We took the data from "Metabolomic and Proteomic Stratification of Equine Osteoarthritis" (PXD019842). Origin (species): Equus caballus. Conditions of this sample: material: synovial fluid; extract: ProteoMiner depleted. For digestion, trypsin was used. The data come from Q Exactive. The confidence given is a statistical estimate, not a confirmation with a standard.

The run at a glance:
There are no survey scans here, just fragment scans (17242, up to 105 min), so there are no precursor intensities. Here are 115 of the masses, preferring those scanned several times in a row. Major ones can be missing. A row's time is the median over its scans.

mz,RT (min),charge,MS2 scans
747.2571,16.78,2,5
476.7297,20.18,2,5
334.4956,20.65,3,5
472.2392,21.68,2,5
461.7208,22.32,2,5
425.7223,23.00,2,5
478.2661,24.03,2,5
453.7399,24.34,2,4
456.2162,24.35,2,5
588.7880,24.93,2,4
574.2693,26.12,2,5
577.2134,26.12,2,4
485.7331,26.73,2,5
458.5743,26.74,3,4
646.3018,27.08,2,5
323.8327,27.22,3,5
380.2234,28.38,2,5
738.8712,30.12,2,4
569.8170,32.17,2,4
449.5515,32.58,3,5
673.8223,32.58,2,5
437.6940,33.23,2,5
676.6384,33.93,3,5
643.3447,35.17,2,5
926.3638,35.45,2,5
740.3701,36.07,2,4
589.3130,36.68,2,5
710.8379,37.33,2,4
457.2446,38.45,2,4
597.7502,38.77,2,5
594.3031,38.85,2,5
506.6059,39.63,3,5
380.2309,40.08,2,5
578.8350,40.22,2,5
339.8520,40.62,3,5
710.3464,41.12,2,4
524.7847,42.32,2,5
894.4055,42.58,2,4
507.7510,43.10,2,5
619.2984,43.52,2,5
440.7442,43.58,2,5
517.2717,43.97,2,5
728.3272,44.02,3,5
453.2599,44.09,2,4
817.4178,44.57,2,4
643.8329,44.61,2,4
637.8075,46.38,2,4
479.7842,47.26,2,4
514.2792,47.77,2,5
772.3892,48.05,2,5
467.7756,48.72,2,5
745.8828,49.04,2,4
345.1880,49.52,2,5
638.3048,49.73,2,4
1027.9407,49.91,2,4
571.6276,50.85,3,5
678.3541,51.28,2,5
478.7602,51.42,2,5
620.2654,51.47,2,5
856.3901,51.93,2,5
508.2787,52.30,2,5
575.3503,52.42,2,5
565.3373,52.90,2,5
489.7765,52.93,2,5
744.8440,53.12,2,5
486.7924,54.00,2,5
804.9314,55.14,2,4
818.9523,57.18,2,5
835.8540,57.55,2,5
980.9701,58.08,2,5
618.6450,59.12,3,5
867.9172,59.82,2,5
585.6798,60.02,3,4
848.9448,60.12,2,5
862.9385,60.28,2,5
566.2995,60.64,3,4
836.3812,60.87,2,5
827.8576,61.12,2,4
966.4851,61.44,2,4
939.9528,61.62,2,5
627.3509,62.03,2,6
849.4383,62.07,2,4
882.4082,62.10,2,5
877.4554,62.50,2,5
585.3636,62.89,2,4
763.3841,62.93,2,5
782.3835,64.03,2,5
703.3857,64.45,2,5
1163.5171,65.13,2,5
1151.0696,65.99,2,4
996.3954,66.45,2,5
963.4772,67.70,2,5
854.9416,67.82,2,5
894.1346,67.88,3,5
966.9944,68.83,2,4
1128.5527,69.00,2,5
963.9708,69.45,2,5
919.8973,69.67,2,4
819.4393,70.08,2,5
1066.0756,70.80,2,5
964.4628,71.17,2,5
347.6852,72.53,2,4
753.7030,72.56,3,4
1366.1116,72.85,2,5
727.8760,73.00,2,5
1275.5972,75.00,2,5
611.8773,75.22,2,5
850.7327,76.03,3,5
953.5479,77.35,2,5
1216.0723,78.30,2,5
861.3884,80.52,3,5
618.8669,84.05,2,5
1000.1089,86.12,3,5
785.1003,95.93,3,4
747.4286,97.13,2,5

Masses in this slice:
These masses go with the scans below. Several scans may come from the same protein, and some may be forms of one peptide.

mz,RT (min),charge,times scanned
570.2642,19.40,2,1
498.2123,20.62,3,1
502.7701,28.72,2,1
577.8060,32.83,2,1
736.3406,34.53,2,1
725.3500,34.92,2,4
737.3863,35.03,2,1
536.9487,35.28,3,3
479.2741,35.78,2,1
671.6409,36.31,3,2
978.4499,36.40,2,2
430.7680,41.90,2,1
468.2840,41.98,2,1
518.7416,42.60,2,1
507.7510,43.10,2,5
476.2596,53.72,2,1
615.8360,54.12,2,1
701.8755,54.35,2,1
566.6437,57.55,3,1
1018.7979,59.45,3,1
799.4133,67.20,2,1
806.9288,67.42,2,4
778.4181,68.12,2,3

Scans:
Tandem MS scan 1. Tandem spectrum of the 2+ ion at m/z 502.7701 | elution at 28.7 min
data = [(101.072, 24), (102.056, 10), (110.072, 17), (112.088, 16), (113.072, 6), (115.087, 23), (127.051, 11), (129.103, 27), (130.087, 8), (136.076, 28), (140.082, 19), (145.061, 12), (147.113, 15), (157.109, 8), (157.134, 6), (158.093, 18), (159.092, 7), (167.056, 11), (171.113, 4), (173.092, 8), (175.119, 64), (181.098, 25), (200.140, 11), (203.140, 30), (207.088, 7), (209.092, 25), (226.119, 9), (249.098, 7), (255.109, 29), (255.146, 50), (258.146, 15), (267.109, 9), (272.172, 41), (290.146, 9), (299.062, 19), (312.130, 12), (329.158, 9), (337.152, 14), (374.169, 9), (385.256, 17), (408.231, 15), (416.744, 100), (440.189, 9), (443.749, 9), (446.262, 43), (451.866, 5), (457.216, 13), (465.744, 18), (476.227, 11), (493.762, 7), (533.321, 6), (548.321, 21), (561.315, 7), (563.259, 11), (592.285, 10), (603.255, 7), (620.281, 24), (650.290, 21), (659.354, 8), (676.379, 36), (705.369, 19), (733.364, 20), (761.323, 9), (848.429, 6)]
Fragment assignments: 101.07 = immonium Q | 112.09 = immonium R-17 | 136.08 = immonium Y | 145.06 = a1 | 157.11 = y1-18 | 158.09 = y1-17 | 175.12 = y1 | 255.15 = y2-17 | 272.17 = y2 | 312.13 = b2-17 | 329.16 = b2 | 385.26 = y3 | 408.23 = y6-17^2 | 416.74 = y6^2 | 440.19 = b3-17 | 457.22 = b3 | 493.76 = precursor-18^2 | 548.32 = y4 | 561.32 = RQYL internal | 592.29 = a4 | 603.26 = b4-17 | 620.28 = b4 | 659.35 = y5-17 | 676.38 = y5 | 705.37 = a5 | 733.36 = b5
Sequences that fit: {"(+57.02)-DRQYLPR": "90%"}

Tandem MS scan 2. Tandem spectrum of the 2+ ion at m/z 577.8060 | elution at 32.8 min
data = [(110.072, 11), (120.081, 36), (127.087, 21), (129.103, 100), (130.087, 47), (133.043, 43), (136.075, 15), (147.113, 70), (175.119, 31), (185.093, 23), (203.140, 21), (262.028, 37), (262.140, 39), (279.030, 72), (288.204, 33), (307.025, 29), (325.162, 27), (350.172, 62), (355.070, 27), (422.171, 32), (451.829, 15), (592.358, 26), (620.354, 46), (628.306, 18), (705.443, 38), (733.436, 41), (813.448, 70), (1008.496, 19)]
Fragment assignments: 129.10 = y1-18 | 130.09 = y1-17 | 133.04 = immonium C(cam) | 147.11 = y1 | 262.14 = y2 | 325.16 = b3 | 422.17 = y3 | 592.36 = a6 | 620.35 = b6 | 705.44 = a7 | 733.44 = b7 | 1008.50 = b9
Sequences that fit: {"(-17.03)-QGRPVVIC(+57.02)DK": "99%"}

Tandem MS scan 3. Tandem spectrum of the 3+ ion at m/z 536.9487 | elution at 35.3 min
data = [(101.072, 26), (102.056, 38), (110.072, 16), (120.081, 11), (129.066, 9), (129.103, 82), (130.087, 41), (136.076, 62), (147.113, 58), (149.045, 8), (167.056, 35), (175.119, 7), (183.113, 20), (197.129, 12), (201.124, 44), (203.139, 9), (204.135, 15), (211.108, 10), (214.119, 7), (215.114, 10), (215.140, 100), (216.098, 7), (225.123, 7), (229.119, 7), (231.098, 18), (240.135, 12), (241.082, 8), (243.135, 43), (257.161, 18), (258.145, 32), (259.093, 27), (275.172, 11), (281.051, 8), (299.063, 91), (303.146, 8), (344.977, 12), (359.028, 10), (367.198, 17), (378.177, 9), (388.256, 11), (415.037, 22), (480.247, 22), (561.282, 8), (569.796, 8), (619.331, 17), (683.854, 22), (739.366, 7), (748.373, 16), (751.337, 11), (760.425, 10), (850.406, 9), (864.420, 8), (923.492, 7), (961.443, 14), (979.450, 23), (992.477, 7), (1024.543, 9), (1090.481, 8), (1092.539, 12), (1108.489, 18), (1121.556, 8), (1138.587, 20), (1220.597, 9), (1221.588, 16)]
Fragment assignments: 101.07 = immonium Q | 102.06 = immonium E | 129.10 = y1-18 | 130.09 = y1-17 | 136.08 = immonium Y | 147.11 = y1 | 215.14 = a2 | 225.12 = b2-18 | 243.14 = b2 | 257.16 = y2-18 | 258.15 = y2-17 | 275.17 = y2 | 388.26 = y3 | 561.28 = y9-17^2 | 569.80 = y9^2 | 619.33 = y10^2 | 683.85 = y11^2 | 739.37 = y12-18^2 | 748.37 = y12^2 | 760.43 = y6 | 923.49 = y7 | 1024.54 = y8 | 1121.56 = y9-17 | 1138.59 = y9
Sequences that fit: {"LEEVNTYRTDLQK": "99%"}

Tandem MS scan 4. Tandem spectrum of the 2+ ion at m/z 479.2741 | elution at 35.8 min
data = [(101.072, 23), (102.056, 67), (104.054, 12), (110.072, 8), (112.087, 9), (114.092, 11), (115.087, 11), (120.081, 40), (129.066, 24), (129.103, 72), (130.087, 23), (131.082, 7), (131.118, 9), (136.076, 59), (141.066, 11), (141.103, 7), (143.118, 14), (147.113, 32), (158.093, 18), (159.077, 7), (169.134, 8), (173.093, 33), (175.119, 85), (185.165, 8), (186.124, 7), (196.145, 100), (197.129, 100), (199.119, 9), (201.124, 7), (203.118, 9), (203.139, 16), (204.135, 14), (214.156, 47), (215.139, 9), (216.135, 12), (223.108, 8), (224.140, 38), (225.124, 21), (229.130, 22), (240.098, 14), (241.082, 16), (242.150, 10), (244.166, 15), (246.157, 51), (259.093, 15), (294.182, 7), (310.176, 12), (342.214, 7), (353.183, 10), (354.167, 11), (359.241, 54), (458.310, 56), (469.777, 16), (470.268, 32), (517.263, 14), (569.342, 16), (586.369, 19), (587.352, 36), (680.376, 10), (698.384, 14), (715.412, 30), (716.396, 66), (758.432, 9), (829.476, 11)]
Fragment assignments: 101.07 = a1 | 102.06 = immonium E | 112.09 = immonium R-17 | 158.09 = y1-17 | 175.12 = y1 | 214.16 = a2 | 224.14 = b2-18 | 225.12 = b2-17 | 229.13 = y2-17 | 242.15 = b2 | 246.16 = y2 | 294.18 = y5^2 | 342.21 = y3-17 | 353.18 = b3-18 | 354.17 = b3-17 | 359.24 = y3 | 458.31 = y4 | 470.27 = precursor-18^2 | 587.35 = y5 | 698.38 = y6-18 | 716.40 = y6 | 829.48 = y7
Sequences that fit: {"QLEQ(+0.98)VIAR": "99%"}

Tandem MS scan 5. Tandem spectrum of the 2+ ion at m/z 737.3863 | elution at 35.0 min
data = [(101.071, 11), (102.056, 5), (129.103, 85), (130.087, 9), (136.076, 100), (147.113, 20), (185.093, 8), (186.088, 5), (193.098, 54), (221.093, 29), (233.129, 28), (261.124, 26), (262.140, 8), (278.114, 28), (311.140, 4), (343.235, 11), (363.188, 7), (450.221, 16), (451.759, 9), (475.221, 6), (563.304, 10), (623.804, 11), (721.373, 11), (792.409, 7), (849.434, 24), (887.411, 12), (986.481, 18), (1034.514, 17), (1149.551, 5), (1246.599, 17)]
Fragment assignments: 102.06 = immonium E | 129.10 = y1-18 | 130.09 = y1-17 | 136.08 = immonium Y | 147.11 = y1 | 343.24 = y3 | 475.22 = PYVD internal | 623.80 = y11^2 | 887.41 = y8 | 986.48 = y9 | 1149.55 = y10 | 1246.60 = y11
Sequences that fit: {"KVPYVDEEGNPVK": "99%"}

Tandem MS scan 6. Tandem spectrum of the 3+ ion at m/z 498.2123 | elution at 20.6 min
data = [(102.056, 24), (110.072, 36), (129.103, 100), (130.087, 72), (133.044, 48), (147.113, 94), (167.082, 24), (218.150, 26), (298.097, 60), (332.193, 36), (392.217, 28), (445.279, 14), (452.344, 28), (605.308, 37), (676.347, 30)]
Fragment assignments: 102.06 = immonium E | 110.07 = immonium H | 129.10 = y1-18 | 130.09 = y1-17 | 133.04 = a1 | 147.11 = y1 | 218.15 = y2 | 298.10 = b2 | 332.19 = y3 | 445.28 = y4 | 605.31 = y5 | 676.35 = y6
Sequences that fit: {"C(+57.02)HSEDSTAC(+57.02)LNAK": "99%"}

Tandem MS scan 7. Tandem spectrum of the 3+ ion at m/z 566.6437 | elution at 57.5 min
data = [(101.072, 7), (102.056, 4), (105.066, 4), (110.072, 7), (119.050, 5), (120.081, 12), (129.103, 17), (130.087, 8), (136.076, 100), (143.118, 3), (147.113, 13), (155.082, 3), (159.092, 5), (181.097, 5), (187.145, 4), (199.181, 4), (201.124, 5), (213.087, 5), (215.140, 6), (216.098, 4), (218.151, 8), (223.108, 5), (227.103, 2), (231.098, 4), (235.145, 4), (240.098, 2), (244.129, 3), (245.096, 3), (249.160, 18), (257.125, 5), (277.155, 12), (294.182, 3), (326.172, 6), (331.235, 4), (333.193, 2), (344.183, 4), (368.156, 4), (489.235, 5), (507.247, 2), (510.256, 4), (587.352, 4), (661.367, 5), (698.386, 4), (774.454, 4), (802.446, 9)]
Fragment assignments: 101.07 = immonium Q | 102.06 = immonium E | 129.10 = y1-18 | 130.09 = y1-17 | 136.08 = immonium Y | 147.11 = y1 | 187.15 = TL-28 internal | 201.12 = y2-17 | 213.09 = ET-18 internal | 215.14 = TL internal | 216.10 = SQ internal | 218.15 = y2 | 231.10 = ET internal | 249.16 = a2 | 257.13 = QQ internal | 277.16 = b2 | 294.18 = y5^2 | 326.17 = LET-18 internal | 331.24 = y3 | 344.18 = LET internal | 489.24 = b4-18 | 507.25 = b4 | 587.35 = y5 | 698.39 = y6-17 | 802.45 = y7
Sequences that fit: {"YLETLLYSQQQLAK": "99%"}

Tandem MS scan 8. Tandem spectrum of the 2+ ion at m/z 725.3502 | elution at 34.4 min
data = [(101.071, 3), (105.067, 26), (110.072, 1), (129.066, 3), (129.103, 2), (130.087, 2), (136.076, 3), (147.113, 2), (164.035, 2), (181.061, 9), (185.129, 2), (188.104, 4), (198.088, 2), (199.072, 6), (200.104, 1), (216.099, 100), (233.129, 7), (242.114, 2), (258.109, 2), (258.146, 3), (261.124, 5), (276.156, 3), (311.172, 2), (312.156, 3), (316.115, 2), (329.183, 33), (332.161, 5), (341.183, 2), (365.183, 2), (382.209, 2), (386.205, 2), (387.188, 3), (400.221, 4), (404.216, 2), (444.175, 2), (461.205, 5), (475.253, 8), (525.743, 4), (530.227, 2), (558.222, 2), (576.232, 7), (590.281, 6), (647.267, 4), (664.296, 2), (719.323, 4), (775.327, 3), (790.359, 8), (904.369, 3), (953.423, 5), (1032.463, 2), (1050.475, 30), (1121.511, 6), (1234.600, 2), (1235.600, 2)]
Fragment assignments: 101.07 = immonium Q | 129.10 = y1-18 | 130.09 = y1-17 | 136.08 = immonium Y | 147.11 = y1 | 185.13 = LA internal | 188.10 = a2 | 198.09 = b2-18 | 199.07 = b2-17 | 200.10 = AQ internal | 216.10 = b2 | 233.13 = PY-28 internal | 258.11 = QE internal | 258.15 = y2-18 | 261.12 = PY internal | 276.16 = y2 | 311.17 = b3-18 | 312.16 = b3-17 | 316.12 = AED internal | 329.18 = b3 | 332.16 = APY internal | 382.21 = b4-18 | 386.21 = y3-18 | 387.19 = y3-17 | 400.22 = b4 | 404.22 = y3 | 444.18 = EDAQ internal | 461.21 = PYAE internal | 475.25 = y4 | 525.74 = y9^2 | 576.23 = PYAED internal | 590.28 = y5 | 647.27 = PYAEDA internal | 719.32 = y6 | 790.36 = y7 | 953.42 = y8 | 1032.46 = y9-18 | 1050.48 = y9 | 1121.51 = y10 | 1234.60 = y11 | 1235.60 = y11 M+1
Sequences that fit: {"SQLAPYAEDAQEK": "99%"}

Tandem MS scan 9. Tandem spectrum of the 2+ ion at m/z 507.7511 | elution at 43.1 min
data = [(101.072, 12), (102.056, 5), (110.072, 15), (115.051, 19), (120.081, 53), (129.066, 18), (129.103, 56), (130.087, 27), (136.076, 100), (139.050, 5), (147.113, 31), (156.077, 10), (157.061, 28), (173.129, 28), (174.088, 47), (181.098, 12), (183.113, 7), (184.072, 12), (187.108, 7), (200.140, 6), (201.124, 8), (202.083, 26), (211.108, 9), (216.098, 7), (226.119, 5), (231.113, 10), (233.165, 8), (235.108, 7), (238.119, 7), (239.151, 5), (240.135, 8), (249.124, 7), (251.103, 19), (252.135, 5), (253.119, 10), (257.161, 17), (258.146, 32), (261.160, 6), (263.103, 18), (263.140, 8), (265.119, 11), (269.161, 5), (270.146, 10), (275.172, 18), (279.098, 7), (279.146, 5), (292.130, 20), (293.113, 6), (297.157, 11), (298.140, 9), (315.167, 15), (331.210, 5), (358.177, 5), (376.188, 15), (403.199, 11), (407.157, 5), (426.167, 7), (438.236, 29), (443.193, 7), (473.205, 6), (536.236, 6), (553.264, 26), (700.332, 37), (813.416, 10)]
Fragment assignments: 101.07 = immonium Q | 120.08 = immonium F | 129.10 = y1-18 | 130.09 = y1-17 | 136.08 = immonium Y | 147.11 = y1 | 173.13 = SL-28 internal | 174.09 = a2 | 183.11 = SL-18 internal | 184.07 = b2-18 | 201.12 = SL internal | 202.08 = b2 | 233.17 = LF-28 internal | 235.11 = FD-28 internal | 251.10 = DY-28 internal | 257.16 = y2-18 | 258.15 = y2-17 | 261.16 = LF internal | 263.10 = FD internal | 275.17 = y2 | 279.10 = DY internal | 292.13 = YQ internal | 297.16 = b3-18 | 298.14 = b3-17 | 315.17 = b3 | 376.19 = LFD internal | 407.16 = DYQ internal | 426.17 = FDY internal | 438.24 = y3 | 536.24 = y4-17 | 553.26 = y4 | 700.33 = y5 | 813.42 = y6
Sequences that fit: {"NSLFDYQK": "99%"}

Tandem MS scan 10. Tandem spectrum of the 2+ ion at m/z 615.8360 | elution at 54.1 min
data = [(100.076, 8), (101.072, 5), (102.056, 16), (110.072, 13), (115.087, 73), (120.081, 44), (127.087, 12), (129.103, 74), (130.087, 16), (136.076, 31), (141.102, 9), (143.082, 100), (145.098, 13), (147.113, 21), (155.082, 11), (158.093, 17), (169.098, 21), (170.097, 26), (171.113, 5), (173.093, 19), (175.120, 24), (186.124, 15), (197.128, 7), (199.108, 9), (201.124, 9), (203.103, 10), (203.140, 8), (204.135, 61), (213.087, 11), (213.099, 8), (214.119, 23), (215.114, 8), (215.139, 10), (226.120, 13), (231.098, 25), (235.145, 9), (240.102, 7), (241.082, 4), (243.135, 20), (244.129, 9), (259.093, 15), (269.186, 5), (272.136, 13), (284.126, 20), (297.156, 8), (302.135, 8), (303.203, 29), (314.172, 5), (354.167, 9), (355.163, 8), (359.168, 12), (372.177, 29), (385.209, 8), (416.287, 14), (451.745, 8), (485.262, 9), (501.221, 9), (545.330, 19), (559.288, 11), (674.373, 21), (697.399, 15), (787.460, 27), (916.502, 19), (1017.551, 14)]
Fragment assignments: 102.06 = immonium E | 115.09 = a2 | 129.10 = y1-18 | 130.09 = y1-17 | 143.08 = b2 | 147.11 = y1 | 186.12 = a3 | 204.14 = y2 | 214.12 = b3 | 226.12 = AAT-18 internal | 244.13 = AAT internal | 284.13 = ATE-18 internal | 297.16 = b4-18 | 302.14 = ATE internal | 303.20 = y3 | 354.17 = ELE-18 internal | 372.18 = ELE internal | 416.29 = y4 | 485.26 = LEEL internal | 501.22 = ELEE internal | 545.33 = y5 | 674.37 = y6 | 787.46 = y7 | 916.50 = y8 | 1017.55 = y9
Sequences that fit: {"AAATELEELVGK": "99%"}

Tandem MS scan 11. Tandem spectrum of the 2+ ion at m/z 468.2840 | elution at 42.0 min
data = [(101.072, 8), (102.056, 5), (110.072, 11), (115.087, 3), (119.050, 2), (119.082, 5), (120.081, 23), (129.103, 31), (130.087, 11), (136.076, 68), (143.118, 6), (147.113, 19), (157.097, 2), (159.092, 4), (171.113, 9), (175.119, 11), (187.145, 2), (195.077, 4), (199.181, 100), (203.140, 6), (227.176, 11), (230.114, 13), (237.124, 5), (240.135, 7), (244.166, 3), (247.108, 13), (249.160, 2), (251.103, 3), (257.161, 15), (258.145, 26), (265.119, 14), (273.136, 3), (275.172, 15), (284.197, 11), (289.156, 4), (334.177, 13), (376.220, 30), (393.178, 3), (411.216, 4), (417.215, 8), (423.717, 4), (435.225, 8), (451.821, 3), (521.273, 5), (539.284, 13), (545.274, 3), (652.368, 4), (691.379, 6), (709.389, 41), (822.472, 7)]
Fragment assignments: 101.07 = immonium Q | 129.10 = y1-18 | 130.09 = y1-17 | 136.08 = immonium Y | 143.12 = IG-28 internal | 147.11 = y1 | 171.11 = IG internal | 199.18 = a2 | 227.18 = b2 | 230.11 = TQ internal | 237.12 = YT-28 internal | 247.11 = YT-18 internal | 257.16 = y2-18 | 258.15 = y2-17 | 265.12 = YT internal | 275.17 = y2 | 284.20 = b3 | 334.18 = GLY internal | 376.22 = y3 | 393.18 = YTQ internal | 435.23 = GLYT internal | 521.27 = y4-18 | 539.28 = y4 | 652.37 = y5 | 691.38 = y6-18 | 709.39 = y6 | 822.47 = y7
Sequences that fit: {"LIGLYTQK": "99%"}

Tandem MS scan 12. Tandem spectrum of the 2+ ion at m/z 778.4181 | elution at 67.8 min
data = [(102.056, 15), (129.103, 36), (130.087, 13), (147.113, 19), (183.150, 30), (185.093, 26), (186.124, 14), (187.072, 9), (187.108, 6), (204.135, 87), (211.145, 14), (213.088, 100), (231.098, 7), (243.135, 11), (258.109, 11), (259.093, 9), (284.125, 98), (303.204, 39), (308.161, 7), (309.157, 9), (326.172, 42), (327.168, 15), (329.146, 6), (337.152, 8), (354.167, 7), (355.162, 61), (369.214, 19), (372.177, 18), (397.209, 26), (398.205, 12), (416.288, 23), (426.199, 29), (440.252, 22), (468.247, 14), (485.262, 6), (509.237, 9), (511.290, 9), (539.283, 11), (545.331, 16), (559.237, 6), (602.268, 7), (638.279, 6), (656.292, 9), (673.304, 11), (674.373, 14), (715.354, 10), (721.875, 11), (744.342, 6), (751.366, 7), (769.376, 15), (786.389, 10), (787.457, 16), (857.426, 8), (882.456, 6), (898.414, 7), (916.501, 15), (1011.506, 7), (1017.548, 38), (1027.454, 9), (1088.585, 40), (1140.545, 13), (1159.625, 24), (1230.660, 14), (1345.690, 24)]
Compared with scan 10, the neutral mass is about 325.16 Da heavier. Recurring here: that scan's y2, y3, y4, y5, y6, y7, y8 and y9. Shifted by that mass: scan 10's b2 to 468.25 (b5 here), b3 to 539.28 (b6 here).
Fragment assignments: 102.06 = immonium E | 129.10 = y1-18 | 130.09 = y1-17 | 147.11 = y1 | 183.15 = a2 | 185.09 = PD-28 internal | 186.12 = y2-18 | 187.07 = DA internal | 187.11 = y2-17 | 204.14 = y2 | 211.15 = b2 | 213.09 = PD internal | 231.10 = TE internal | 243.14 = EL internal | 258.11 = DAA internal | 259.09 = EE internal | 284.13 = PDA internal | 303.20 = y3 | 308.16 = b3-18 | 326.17 = b3 | 329.15 = DAAA internal | 354.17 = ELE-18 internal | 355.16 = PDAA internal | 369.21 = a4 | 372.18 = ELE internal | 397.21 = b4 | 416.29 = y4 | 426.20 = PDAAA internal | 440.25 = a5 | 468.25 = b5 | 485.26 = LEEL internal | 511.29 = a6 | 539.28 = b6 | 545.33 = y5 | 674.37 = y6 | 721.88 = y14^2 | 751.37 = b8-18 | 769.38 = b8 | 787.46 = y7 | 882.46 = b9 | 916.50 = y8 | 1011.51 = b10 | 1017.55 = y9 | 1088.59 = y10 | 1140.55 = b11 | 1159.63 = y11 | 1230.66 = y12 | 1345.69 = y13
Sequences that fit: {"LPDAAATELEELVGK": "99%"}

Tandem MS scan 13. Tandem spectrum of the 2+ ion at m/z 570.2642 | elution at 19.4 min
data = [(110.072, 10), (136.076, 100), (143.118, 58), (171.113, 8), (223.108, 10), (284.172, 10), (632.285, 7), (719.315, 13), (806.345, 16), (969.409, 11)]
Fragment assignments: 110.07 = immonium H | 136.08 = immonium Y | 143.12 = a2 | 171.11 = b2 | 284.17 = y2 | 632.29 = y5 | 719.32 = y6 | 806.35 = y7 | 969.41 = y8
Sequences that fit: {"GIYSSTSC(+57.02)HK": "99%"}

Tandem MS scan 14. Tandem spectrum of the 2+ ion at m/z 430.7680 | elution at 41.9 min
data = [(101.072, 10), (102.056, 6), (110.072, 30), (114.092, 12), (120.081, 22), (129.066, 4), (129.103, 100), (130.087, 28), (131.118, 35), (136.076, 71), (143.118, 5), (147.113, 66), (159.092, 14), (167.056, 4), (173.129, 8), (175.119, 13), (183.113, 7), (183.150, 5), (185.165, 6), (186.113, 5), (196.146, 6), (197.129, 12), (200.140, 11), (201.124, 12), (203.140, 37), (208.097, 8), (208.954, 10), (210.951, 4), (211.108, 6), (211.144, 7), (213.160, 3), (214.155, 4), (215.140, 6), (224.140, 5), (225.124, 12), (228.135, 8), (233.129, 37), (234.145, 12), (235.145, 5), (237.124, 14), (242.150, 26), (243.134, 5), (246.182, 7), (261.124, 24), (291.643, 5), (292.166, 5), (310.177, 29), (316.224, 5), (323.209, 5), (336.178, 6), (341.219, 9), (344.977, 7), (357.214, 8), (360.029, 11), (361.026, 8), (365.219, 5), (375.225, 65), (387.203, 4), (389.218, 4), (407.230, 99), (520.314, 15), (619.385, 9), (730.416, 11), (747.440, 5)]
Fragment assignments: 101.07 = immonium Q | 129.10 = y1-18 | 130.09 = y1-17 | 136.08 = immonium Y | 147.11 = y1 | 214.16 = a2 | 224.14 = b2-18 | 225.12 = b2-17 | 242.15 = b2 | 292.17 = y2-18 | 310.18 = y2 | 323.21 = b3-18 | 341.22 = b3 | 389.22 = y3-18 | 407.23 = y3 | 520.31 = y4 | 619.39 = y5 | 730.42 = y6-17 | 747.44 = y6
Sequences that fit: {"IQVLPYK": "99%"}

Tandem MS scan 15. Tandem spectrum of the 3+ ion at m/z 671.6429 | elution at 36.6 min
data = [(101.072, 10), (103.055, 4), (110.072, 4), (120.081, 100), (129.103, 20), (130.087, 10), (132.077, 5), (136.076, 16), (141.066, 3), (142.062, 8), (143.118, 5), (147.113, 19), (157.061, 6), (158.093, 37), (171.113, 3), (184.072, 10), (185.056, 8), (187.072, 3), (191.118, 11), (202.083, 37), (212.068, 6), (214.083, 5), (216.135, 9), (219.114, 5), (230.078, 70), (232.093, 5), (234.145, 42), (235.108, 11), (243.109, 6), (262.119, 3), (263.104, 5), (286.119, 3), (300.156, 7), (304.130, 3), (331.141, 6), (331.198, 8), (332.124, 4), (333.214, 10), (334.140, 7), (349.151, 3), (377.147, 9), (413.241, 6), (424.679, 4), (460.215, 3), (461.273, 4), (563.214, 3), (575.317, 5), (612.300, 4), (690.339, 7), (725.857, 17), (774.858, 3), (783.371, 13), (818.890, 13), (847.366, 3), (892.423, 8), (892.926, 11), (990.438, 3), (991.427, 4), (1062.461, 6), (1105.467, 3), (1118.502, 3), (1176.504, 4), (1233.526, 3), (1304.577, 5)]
Fragment assignments: 101.07 = immonium Q | 120.08 = immonium F | 129.10 = y1-18 | 130.09 = y1-17 | 147.11 = y1 | 187.07 = AD internal | 191.12 = FA-28 internal | 202.08 = a2 | 212.07 = b2-18 | 216.14 = y2-18 | 219.11 = FA internal | 230.08 = b2 | 234.15 = y2 | 235.11 = DF-28 internal | 243.11 = NQ internal | 262.12 = FN internal | 263.10 = DF internal | 333.21 = y3 | 334.14 = DFA internal | 349.15 = a3 | 377.15 = b3 | 461.27 = y4 | 563.21 = b5 | 575.32 = y5 | 690.34 = y12^2 | 725.86 = y13^2 | 774.86 = y14-17^2 | 783.37 = y14^2 | 818.89 = y15^2 | 892.42 = y16^2 | 892.93 = y16^2 M+1
Sequences that fit: {"(+57.02)-GDFADAGNRDNTFNQVSK": "70%"}

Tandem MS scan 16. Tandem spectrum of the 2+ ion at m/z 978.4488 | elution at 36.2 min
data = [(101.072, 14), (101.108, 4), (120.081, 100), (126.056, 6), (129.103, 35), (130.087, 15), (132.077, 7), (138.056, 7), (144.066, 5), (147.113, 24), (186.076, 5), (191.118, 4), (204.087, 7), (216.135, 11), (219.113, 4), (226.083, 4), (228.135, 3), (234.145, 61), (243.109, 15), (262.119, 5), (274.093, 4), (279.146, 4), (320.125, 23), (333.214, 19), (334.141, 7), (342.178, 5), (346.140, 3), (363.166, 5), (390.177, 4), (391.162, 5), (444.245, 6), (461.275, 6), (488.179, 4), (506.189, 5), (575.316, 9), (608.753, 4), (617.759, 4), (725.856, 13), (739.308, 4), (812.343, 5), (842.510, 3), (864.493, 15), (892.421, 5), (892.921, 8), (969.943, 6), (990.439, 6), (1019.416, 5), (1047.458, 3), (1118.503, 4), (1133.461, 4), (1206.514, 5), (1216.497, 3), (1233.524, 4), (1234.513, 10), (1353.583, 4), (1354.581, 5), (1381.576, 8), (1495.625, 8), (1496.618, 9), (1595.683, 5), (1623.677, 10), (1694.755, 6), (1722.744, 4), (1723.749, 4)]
Fragment assignments: 101.07 = immonium Q | 101.11 = immonium K | 120.08 = immonium F | 129.10 = y1-18 | 130.09 = y1-17 | 147.11 = y1 | 191.12 = FA-28 internal | 216.14 = y2-18 | 219.11 = FA internal | 228.14 = QV internal | 234.15 = y2 | 243.11 = NQ internal | 262.12 = FN internal | 320.13 = b3 | 333.21 = y3 | 334.14 = DFA internal | 342.18 = NQV internal | 363.17 = a4 | 390.18 = FNQ internal | 391.16 = b4 | 444.25 = y4-17 | 461.28 = y4 | 488.18 = b5-18 | 506.19 = b5 | 575.32 = y5 | 608.75 = b12-18^2 | 617.76 = b12^2 | 725.86 = y13^2 | 739.31 = b14-18^2 | 812.34 = b15^2 | 892.42 = y16^2 | 892.92 = y16^2 M+1 | 1019.42 = b10 | 1133.46 = b11 | 1206.51 = a12 | 1216.50 = b12-18 | 1234.51 = b12 | 1353.58 = a13 | 1354.58 = a13 M+1 | 1381.58 = b13 | 1495.63 = b14 | 1496.62 = b14 M+1 | 1595.68 = a15 | 1623.68 = b15 | 1694.76 = a16 | 1722.74 = b16 | 1723.75 = b16 M+1
Sequences that fit: {"GDFADAGNRDNTFNQVSK": "99%"}

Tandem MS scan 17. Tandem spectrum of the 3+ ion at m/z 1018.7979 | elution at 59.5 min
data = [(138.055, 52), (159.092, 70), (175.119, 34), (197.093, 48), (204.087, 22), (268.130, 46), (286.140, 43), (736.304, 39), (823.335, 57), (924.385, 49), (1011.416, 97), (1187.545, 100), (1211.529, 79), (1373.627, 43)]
Fragment assignments: 159.09 = immonium W | 175.12 = y1 | 197.09 = b2-18 | 268.13 = b3-18 | 286.14 = b3 | 736.30 = y6 | 823.34 = y7 | 924.39 = y8 | 1011.42 = y9 | 1187.55 = b11 | 1211.53 = y11 | 1373.63 = b12
Sequences that fit: {"(+42.01)-ATAASLRDC(+57.02)QAWNDAGLSLSTSSNEAC(+57.02)R": "90%"}

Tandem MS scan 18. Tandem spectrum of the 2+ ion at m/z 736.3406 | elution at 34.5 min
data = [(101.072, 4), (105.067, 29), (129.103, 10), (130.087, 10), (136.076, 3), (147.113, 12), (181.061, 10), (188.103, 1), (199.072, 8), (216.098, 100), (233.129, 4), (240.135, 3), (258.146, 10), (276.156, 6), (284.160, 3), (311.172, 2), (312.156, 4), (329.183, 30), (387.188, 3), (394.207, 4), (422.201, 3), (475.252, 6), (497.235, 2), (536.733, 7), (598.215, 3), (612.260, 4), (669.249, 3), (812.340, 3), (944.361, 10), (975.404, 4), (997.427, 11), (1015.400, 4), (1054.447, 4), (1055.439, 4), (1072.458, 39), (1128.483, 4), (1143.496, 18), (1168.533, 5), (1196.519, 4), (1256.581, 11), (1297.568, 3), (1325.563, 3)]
Relative to scan 8, the neutral mass is about 21.98 Da heavier. Shared peaks include that scan's b2, b3, y1, y2 and y4. Shifted by that mass, divided by the ion's charge: scan 8's y5 to 612.26, y7 to 812.34, y8 to 975.40, y9 to 1072.46, y9^2 to 536.73.
Fragment assignments: 101.07 = immonium Q | 129.10 = y1-18 | 130.09 = y1-17 | 136.08 = immonium Y | 147.11 = y1 | 188.10 = a2 | 199.07 = b2-17 | 216.10 = b2 | 258.15 = y2-18 | 276.16 = y2 | 311.17 = b3-18 | 312.16 = b3-17 | 329.18 = b3 | 387.19 = y3-17 | 475.25 = y4 | 536.73 = y9^2 | 598.22 = PYAED(+21.98) internal | 612.26 = y5 | 669.25 = PYAED(+21.98)A internal | 812.34 = y7 | 975.40 = y8 | 997.43 = b9 | 1054.45 = y9-18 | 1055.44 = y9-17 | 1072.46 = y9 | 1143.50 = y10 | 1168.53 = a11 | 1196.52 = b11 | 1256.58 = y11 | 1297.57 = a12 | 1325.56 = b12
Sequences that fit: {"SQLAPYAEDAQEK and a sodium ion in place of a proton (+21.982 Da), position not fixed by the fragments": "90%"}

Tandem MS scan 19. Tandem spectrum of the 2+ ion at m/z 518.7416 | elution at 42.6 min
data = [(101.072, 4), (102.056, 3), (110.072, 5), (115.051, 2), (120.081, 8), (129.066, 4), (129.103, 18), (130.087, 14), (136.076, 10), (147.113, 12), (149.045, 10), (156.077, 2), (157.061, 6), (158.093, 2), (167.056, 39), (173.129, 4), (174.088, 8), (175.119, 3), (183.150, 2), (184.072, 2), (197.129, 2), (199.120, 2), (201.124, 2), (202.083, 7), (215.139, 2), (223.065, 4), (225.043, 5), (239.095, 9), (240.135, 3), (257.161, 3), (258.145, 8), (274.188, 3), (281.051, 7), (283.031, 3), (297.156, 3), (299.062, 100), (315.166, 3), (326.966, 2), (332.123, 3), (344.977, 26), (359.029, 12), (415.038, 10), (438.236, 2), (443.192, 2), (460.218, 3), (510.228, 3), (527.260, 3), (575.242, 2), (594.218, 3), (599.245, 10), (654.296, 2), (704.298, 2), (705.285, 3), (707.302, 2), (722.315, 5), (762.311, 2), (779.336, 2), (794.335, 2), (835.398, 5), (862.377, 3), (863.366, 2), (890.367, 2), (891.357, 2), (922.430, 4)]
Relative to scan 9, this peptide measures about 21.98 Da heavier. The peaks in common include that scan's b2, b3, y1 and y3. Shifted by that mass: scan 9's y4 to 575.24, y5 to 722.32, y6 to 835.40.
Fragment assignments: 101.07 = immonium Q | 120.08 = immonium F | 129.10 = y1-18 | 130.09 = y1-17 | 136.08 = immonium Y | 147.11 = y1 | 174.09 = a2 | 184.07 = b2-18 | 202.08 = b2 | 257.16 = y2-18 | 258.15 = y2-17 | 297.16 = b3-18 | 315.17 = b3 | 438.24 = y3 | 510.23 = precursor-17^2 | 575.24 = y4 | 599.25 = b5 | 704.30 = y5-18 | 705.29 = y5-17 | 722.32 = y5 | 762.31 = b6 | 835.40 = y6 | 862.38 = a7 | 890.37 = b7 | 922.43 = y7
Sequences that fit: {"NSLFDYQK and a sodium ion in place of a proton (+21.982 Da), position not fixed by the fragments": "90%"}

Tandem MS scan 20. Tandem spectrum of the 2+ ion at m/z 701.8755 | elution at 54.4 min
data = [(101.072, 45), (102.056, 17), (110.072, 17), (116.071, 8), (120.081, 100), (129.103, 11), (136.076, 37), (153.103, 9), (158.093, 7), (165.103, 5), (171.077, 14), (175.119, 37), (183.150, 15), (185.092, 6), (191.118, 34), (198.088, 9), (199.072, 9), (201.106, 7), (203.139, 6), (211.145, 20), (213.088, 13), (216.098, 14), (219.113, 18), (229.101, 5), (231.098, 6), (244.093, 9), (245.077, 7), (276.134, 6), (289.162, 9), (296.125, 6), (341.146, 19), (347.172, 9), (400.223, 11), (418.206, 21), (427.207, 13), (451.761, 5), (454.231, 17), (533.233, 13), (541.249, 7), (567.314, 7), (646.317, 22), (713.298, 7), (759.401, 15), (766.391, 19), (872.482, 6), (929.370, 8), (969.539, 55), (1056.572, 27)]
Fragment assignments: 101.07 = immonium Q | 102.06 = immonium E | 120.08 = immonium F | 158.09 = y1-17 | 175.12 = y1 | 183.15 = PL-28 internal | 185.09 = SP internal | 191.12 = a2 | 198.09 = QS-18 internal | 211.15 = PL internal | 216.10 = QS internal | 219.11 = b2 | 244.09 = EN internal | 245.08 = DE internal | 276.13 = FQ internal | 289.16 = y2 | 347.17 = b3 | 418.21 = y3 | 533.23 = y4 | 646.32 = y5 | 759.40 = y6 | 872.48 = y7 | 969.54 = y8 | 1056.57 = y9
Sequences that fit: {"AFQSPLILDENR": "99%"}

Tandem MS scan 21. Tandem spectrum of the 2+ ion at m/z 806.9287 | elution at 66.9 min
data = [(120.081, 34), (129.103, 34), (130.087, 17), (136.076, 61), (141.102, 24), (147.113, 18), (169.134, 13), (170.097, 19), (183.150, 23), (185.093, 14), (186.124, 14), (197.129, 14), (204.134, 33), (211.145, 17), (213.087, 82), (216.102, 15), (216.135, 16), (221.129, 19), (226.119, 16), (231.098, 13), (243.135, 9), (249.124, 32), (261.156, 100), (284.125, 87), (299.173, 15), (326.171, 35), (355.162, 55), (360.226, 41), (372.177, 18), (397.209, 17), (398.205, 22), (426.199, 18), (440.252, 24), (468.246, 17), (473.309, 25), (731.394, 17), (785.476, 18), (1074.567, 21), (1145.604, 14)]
Fragment assignments: no assignments
Sequences that fit: no reliable match

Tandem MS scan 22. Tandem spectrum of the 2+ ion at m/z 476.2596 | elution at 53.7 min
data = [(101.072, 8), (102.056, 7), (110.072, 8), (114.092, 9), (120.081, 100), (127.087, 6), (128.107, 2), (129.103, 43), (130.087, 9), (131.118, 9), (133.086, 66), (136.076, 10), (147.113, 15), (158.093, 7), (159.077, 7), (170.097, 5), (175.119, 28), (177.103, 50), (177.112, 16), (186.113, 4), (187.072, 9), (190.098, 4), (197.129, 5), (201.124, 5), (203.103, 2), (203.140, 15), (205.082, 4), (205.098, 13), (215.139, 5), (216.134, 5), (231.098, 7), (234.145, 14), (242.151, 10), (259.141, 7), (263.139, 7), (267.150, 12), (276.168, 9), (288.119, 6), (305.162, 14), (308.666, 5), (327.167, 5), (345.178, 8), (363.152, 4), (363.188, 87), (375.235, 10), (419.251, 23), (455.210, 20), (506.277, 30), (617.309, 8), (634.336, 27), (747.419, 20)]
Fragment assignments: 101.07 = immonium Q | 120.08 = immonium F | 158.09 = y1-17 | 175.12 = y1 | 177.10 = a2 | 205.10 = b2 | 259.14 = y2-17 | 276.17 = y2 | 308.67 = y5-18^2 | 375.24 = y3 | 506.28 = y4 | 617.31 = y5-17 | 634.34 = y5 | 747.42 = y6
Sequences that fit: {"GFLQMVTR": "99%"}

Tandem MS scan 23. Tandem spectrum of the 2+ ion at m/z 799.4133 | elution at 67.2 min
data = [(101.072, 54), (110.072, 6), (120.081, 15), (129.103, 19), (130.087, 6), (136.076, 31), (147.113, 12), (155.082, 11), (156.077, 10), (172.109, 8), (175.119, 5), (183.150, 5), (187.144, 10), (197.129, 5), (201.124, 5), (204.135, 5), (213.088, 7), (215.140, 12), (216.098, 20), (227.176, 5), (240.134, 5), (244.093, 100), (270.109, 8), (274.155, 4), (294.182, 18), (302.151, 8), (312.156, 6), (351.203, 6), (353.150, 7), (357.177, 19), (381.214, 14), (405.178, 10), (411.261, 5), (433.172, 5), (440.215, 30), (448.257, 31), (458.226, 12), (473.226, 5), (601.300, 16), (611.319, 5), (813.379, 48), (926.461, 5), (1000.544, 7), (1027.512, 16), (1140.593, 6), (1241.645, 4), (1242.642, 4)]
Fragment assignments: 101.07 = a1 | 120.08 = immonium F | 129.10 = y1-18 | 130.09 = y1-17 | 136.08 = immonium Y | 147.11 = y1 | 187.14 = LT-28 internal | 197.13 = LT-18 internal | 213.09 = PD internal | 215.14 = LT internal | 216.10 = a2 | 244.09 = b2 | 270.11 = PDG internal | 294.18 = y2 | 357.18 = b3 | 381.21 = y3 | 433.17 = PDGY internal | 440.22 = b4-18 | 458.23 = b4 | 601.30 = y5 | 813.38 = y7 | 926.46 = y8 | 1027.51 = y9 | 1140.59 = y10 | 1241.65 = y11 | 1242.64 = y11 M+1
Sequences that fit: {"(+57.02)-ADLTITLPDGYSFK": "70%"}

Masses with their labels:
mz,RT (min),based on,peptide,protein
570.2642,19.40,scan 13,GIYSSTSC(+57.02)HK,Pro-cathepsin H (A0A5F5PZT3)
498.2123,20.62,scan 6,C(+57.02)HSEDSTAC(+57.02)LNAK,Vitamin D-binding protein (F6T0P6)
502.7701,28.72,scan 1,(+57.02)-DRQYLPR,FGA
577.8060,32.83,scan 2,(-17.03)-QGRPVVIC(+57.02)DK,GFPT1
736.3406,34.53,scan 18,"SQLAPYAEDAQEK and a sodium ion in place of a proton (+21.982 Da), position not fixed by the fragments",APOA4
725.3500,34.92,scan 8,SQLAPYAEDAQEK,APOA4
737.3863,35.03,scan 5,KVPYVDEEGNPVK,UAP1L1
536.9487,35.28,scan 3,LEEVNTYRTDLQK,APOA4
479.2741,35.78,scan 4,QLEQ(+0.98)VIAR,FGA
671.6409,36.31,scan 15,(+57.02)-GDFADAGNRDNTFNQVSK (uncertain),"FGA, if the peptide is right"
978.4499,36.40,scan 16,GDFADAGNRDNTFNQVSK,FGA
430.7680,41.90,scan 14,IQVLPYK,XPNPEP1
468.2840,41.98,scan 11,LIGLYTQK,VAT1L
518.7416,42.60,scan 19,NSLFDYQK with a sodium ion in place of a proton (+21.982 Da); the site is not settled,FGA
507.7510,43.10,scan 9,NSLFDYQK,FGA
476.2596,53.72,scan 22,GFLQMVTR,UAP1L1
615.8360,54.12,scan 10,AAATELEELVGK,Vitamin D-binding protein (F6T0P6)
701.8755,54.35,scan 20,AFQSPLILDENR,UAP1L1
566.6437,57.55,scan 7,YLETLLYSQQQLAK,SNX1
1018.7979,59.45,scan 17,(+42.01)-ATAASLRDC(+57.02)QAWNDAGLSLSTSSNEAC(+57.02)R,TTC38
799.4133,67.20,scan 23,(+57.02)-ADLTITLPDGYSFK (uncertain),"Galectin (A0A9L0STW5), if the peptide is right"
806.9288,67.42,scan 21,unlabelled,-
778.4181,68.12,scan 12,LPDAAATELEELVGK,Vitamin D-binding protein (F6T0P6)

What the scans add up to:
- Scans 1, 4, 9, 16 and 19: 4 peptides of Fibrinogen alpha chain (FGA, A0A3Q2HTG2). These scans cover residues 87-94, 112-129, 200-207 and 214-220 of its 733 residues. Scan 15 may belong here too.
- Scans 3, 8 and 18: 2 peptides of Apolipoprotein A-IV (APOA4, A0A5F5PEE6). These scans cover residues 66-78 and 221-233 of its 381 residues.
- Scans 5, 20 and 22: 3 peptides of UDP-N-acetylhexosamine pyrophosphorylase-like protein 1 (UAP1L1, A0A3Q2GW03). These scans cover residues 339-346, 360-372 and 487-498 of its 504 residues.
- Scans 6, 10 and 12: 3 peptides of Vitamin D-binding protein (GC, F6T0P6). These scans cover residues 390-402 and 444-458 of its 488 residues.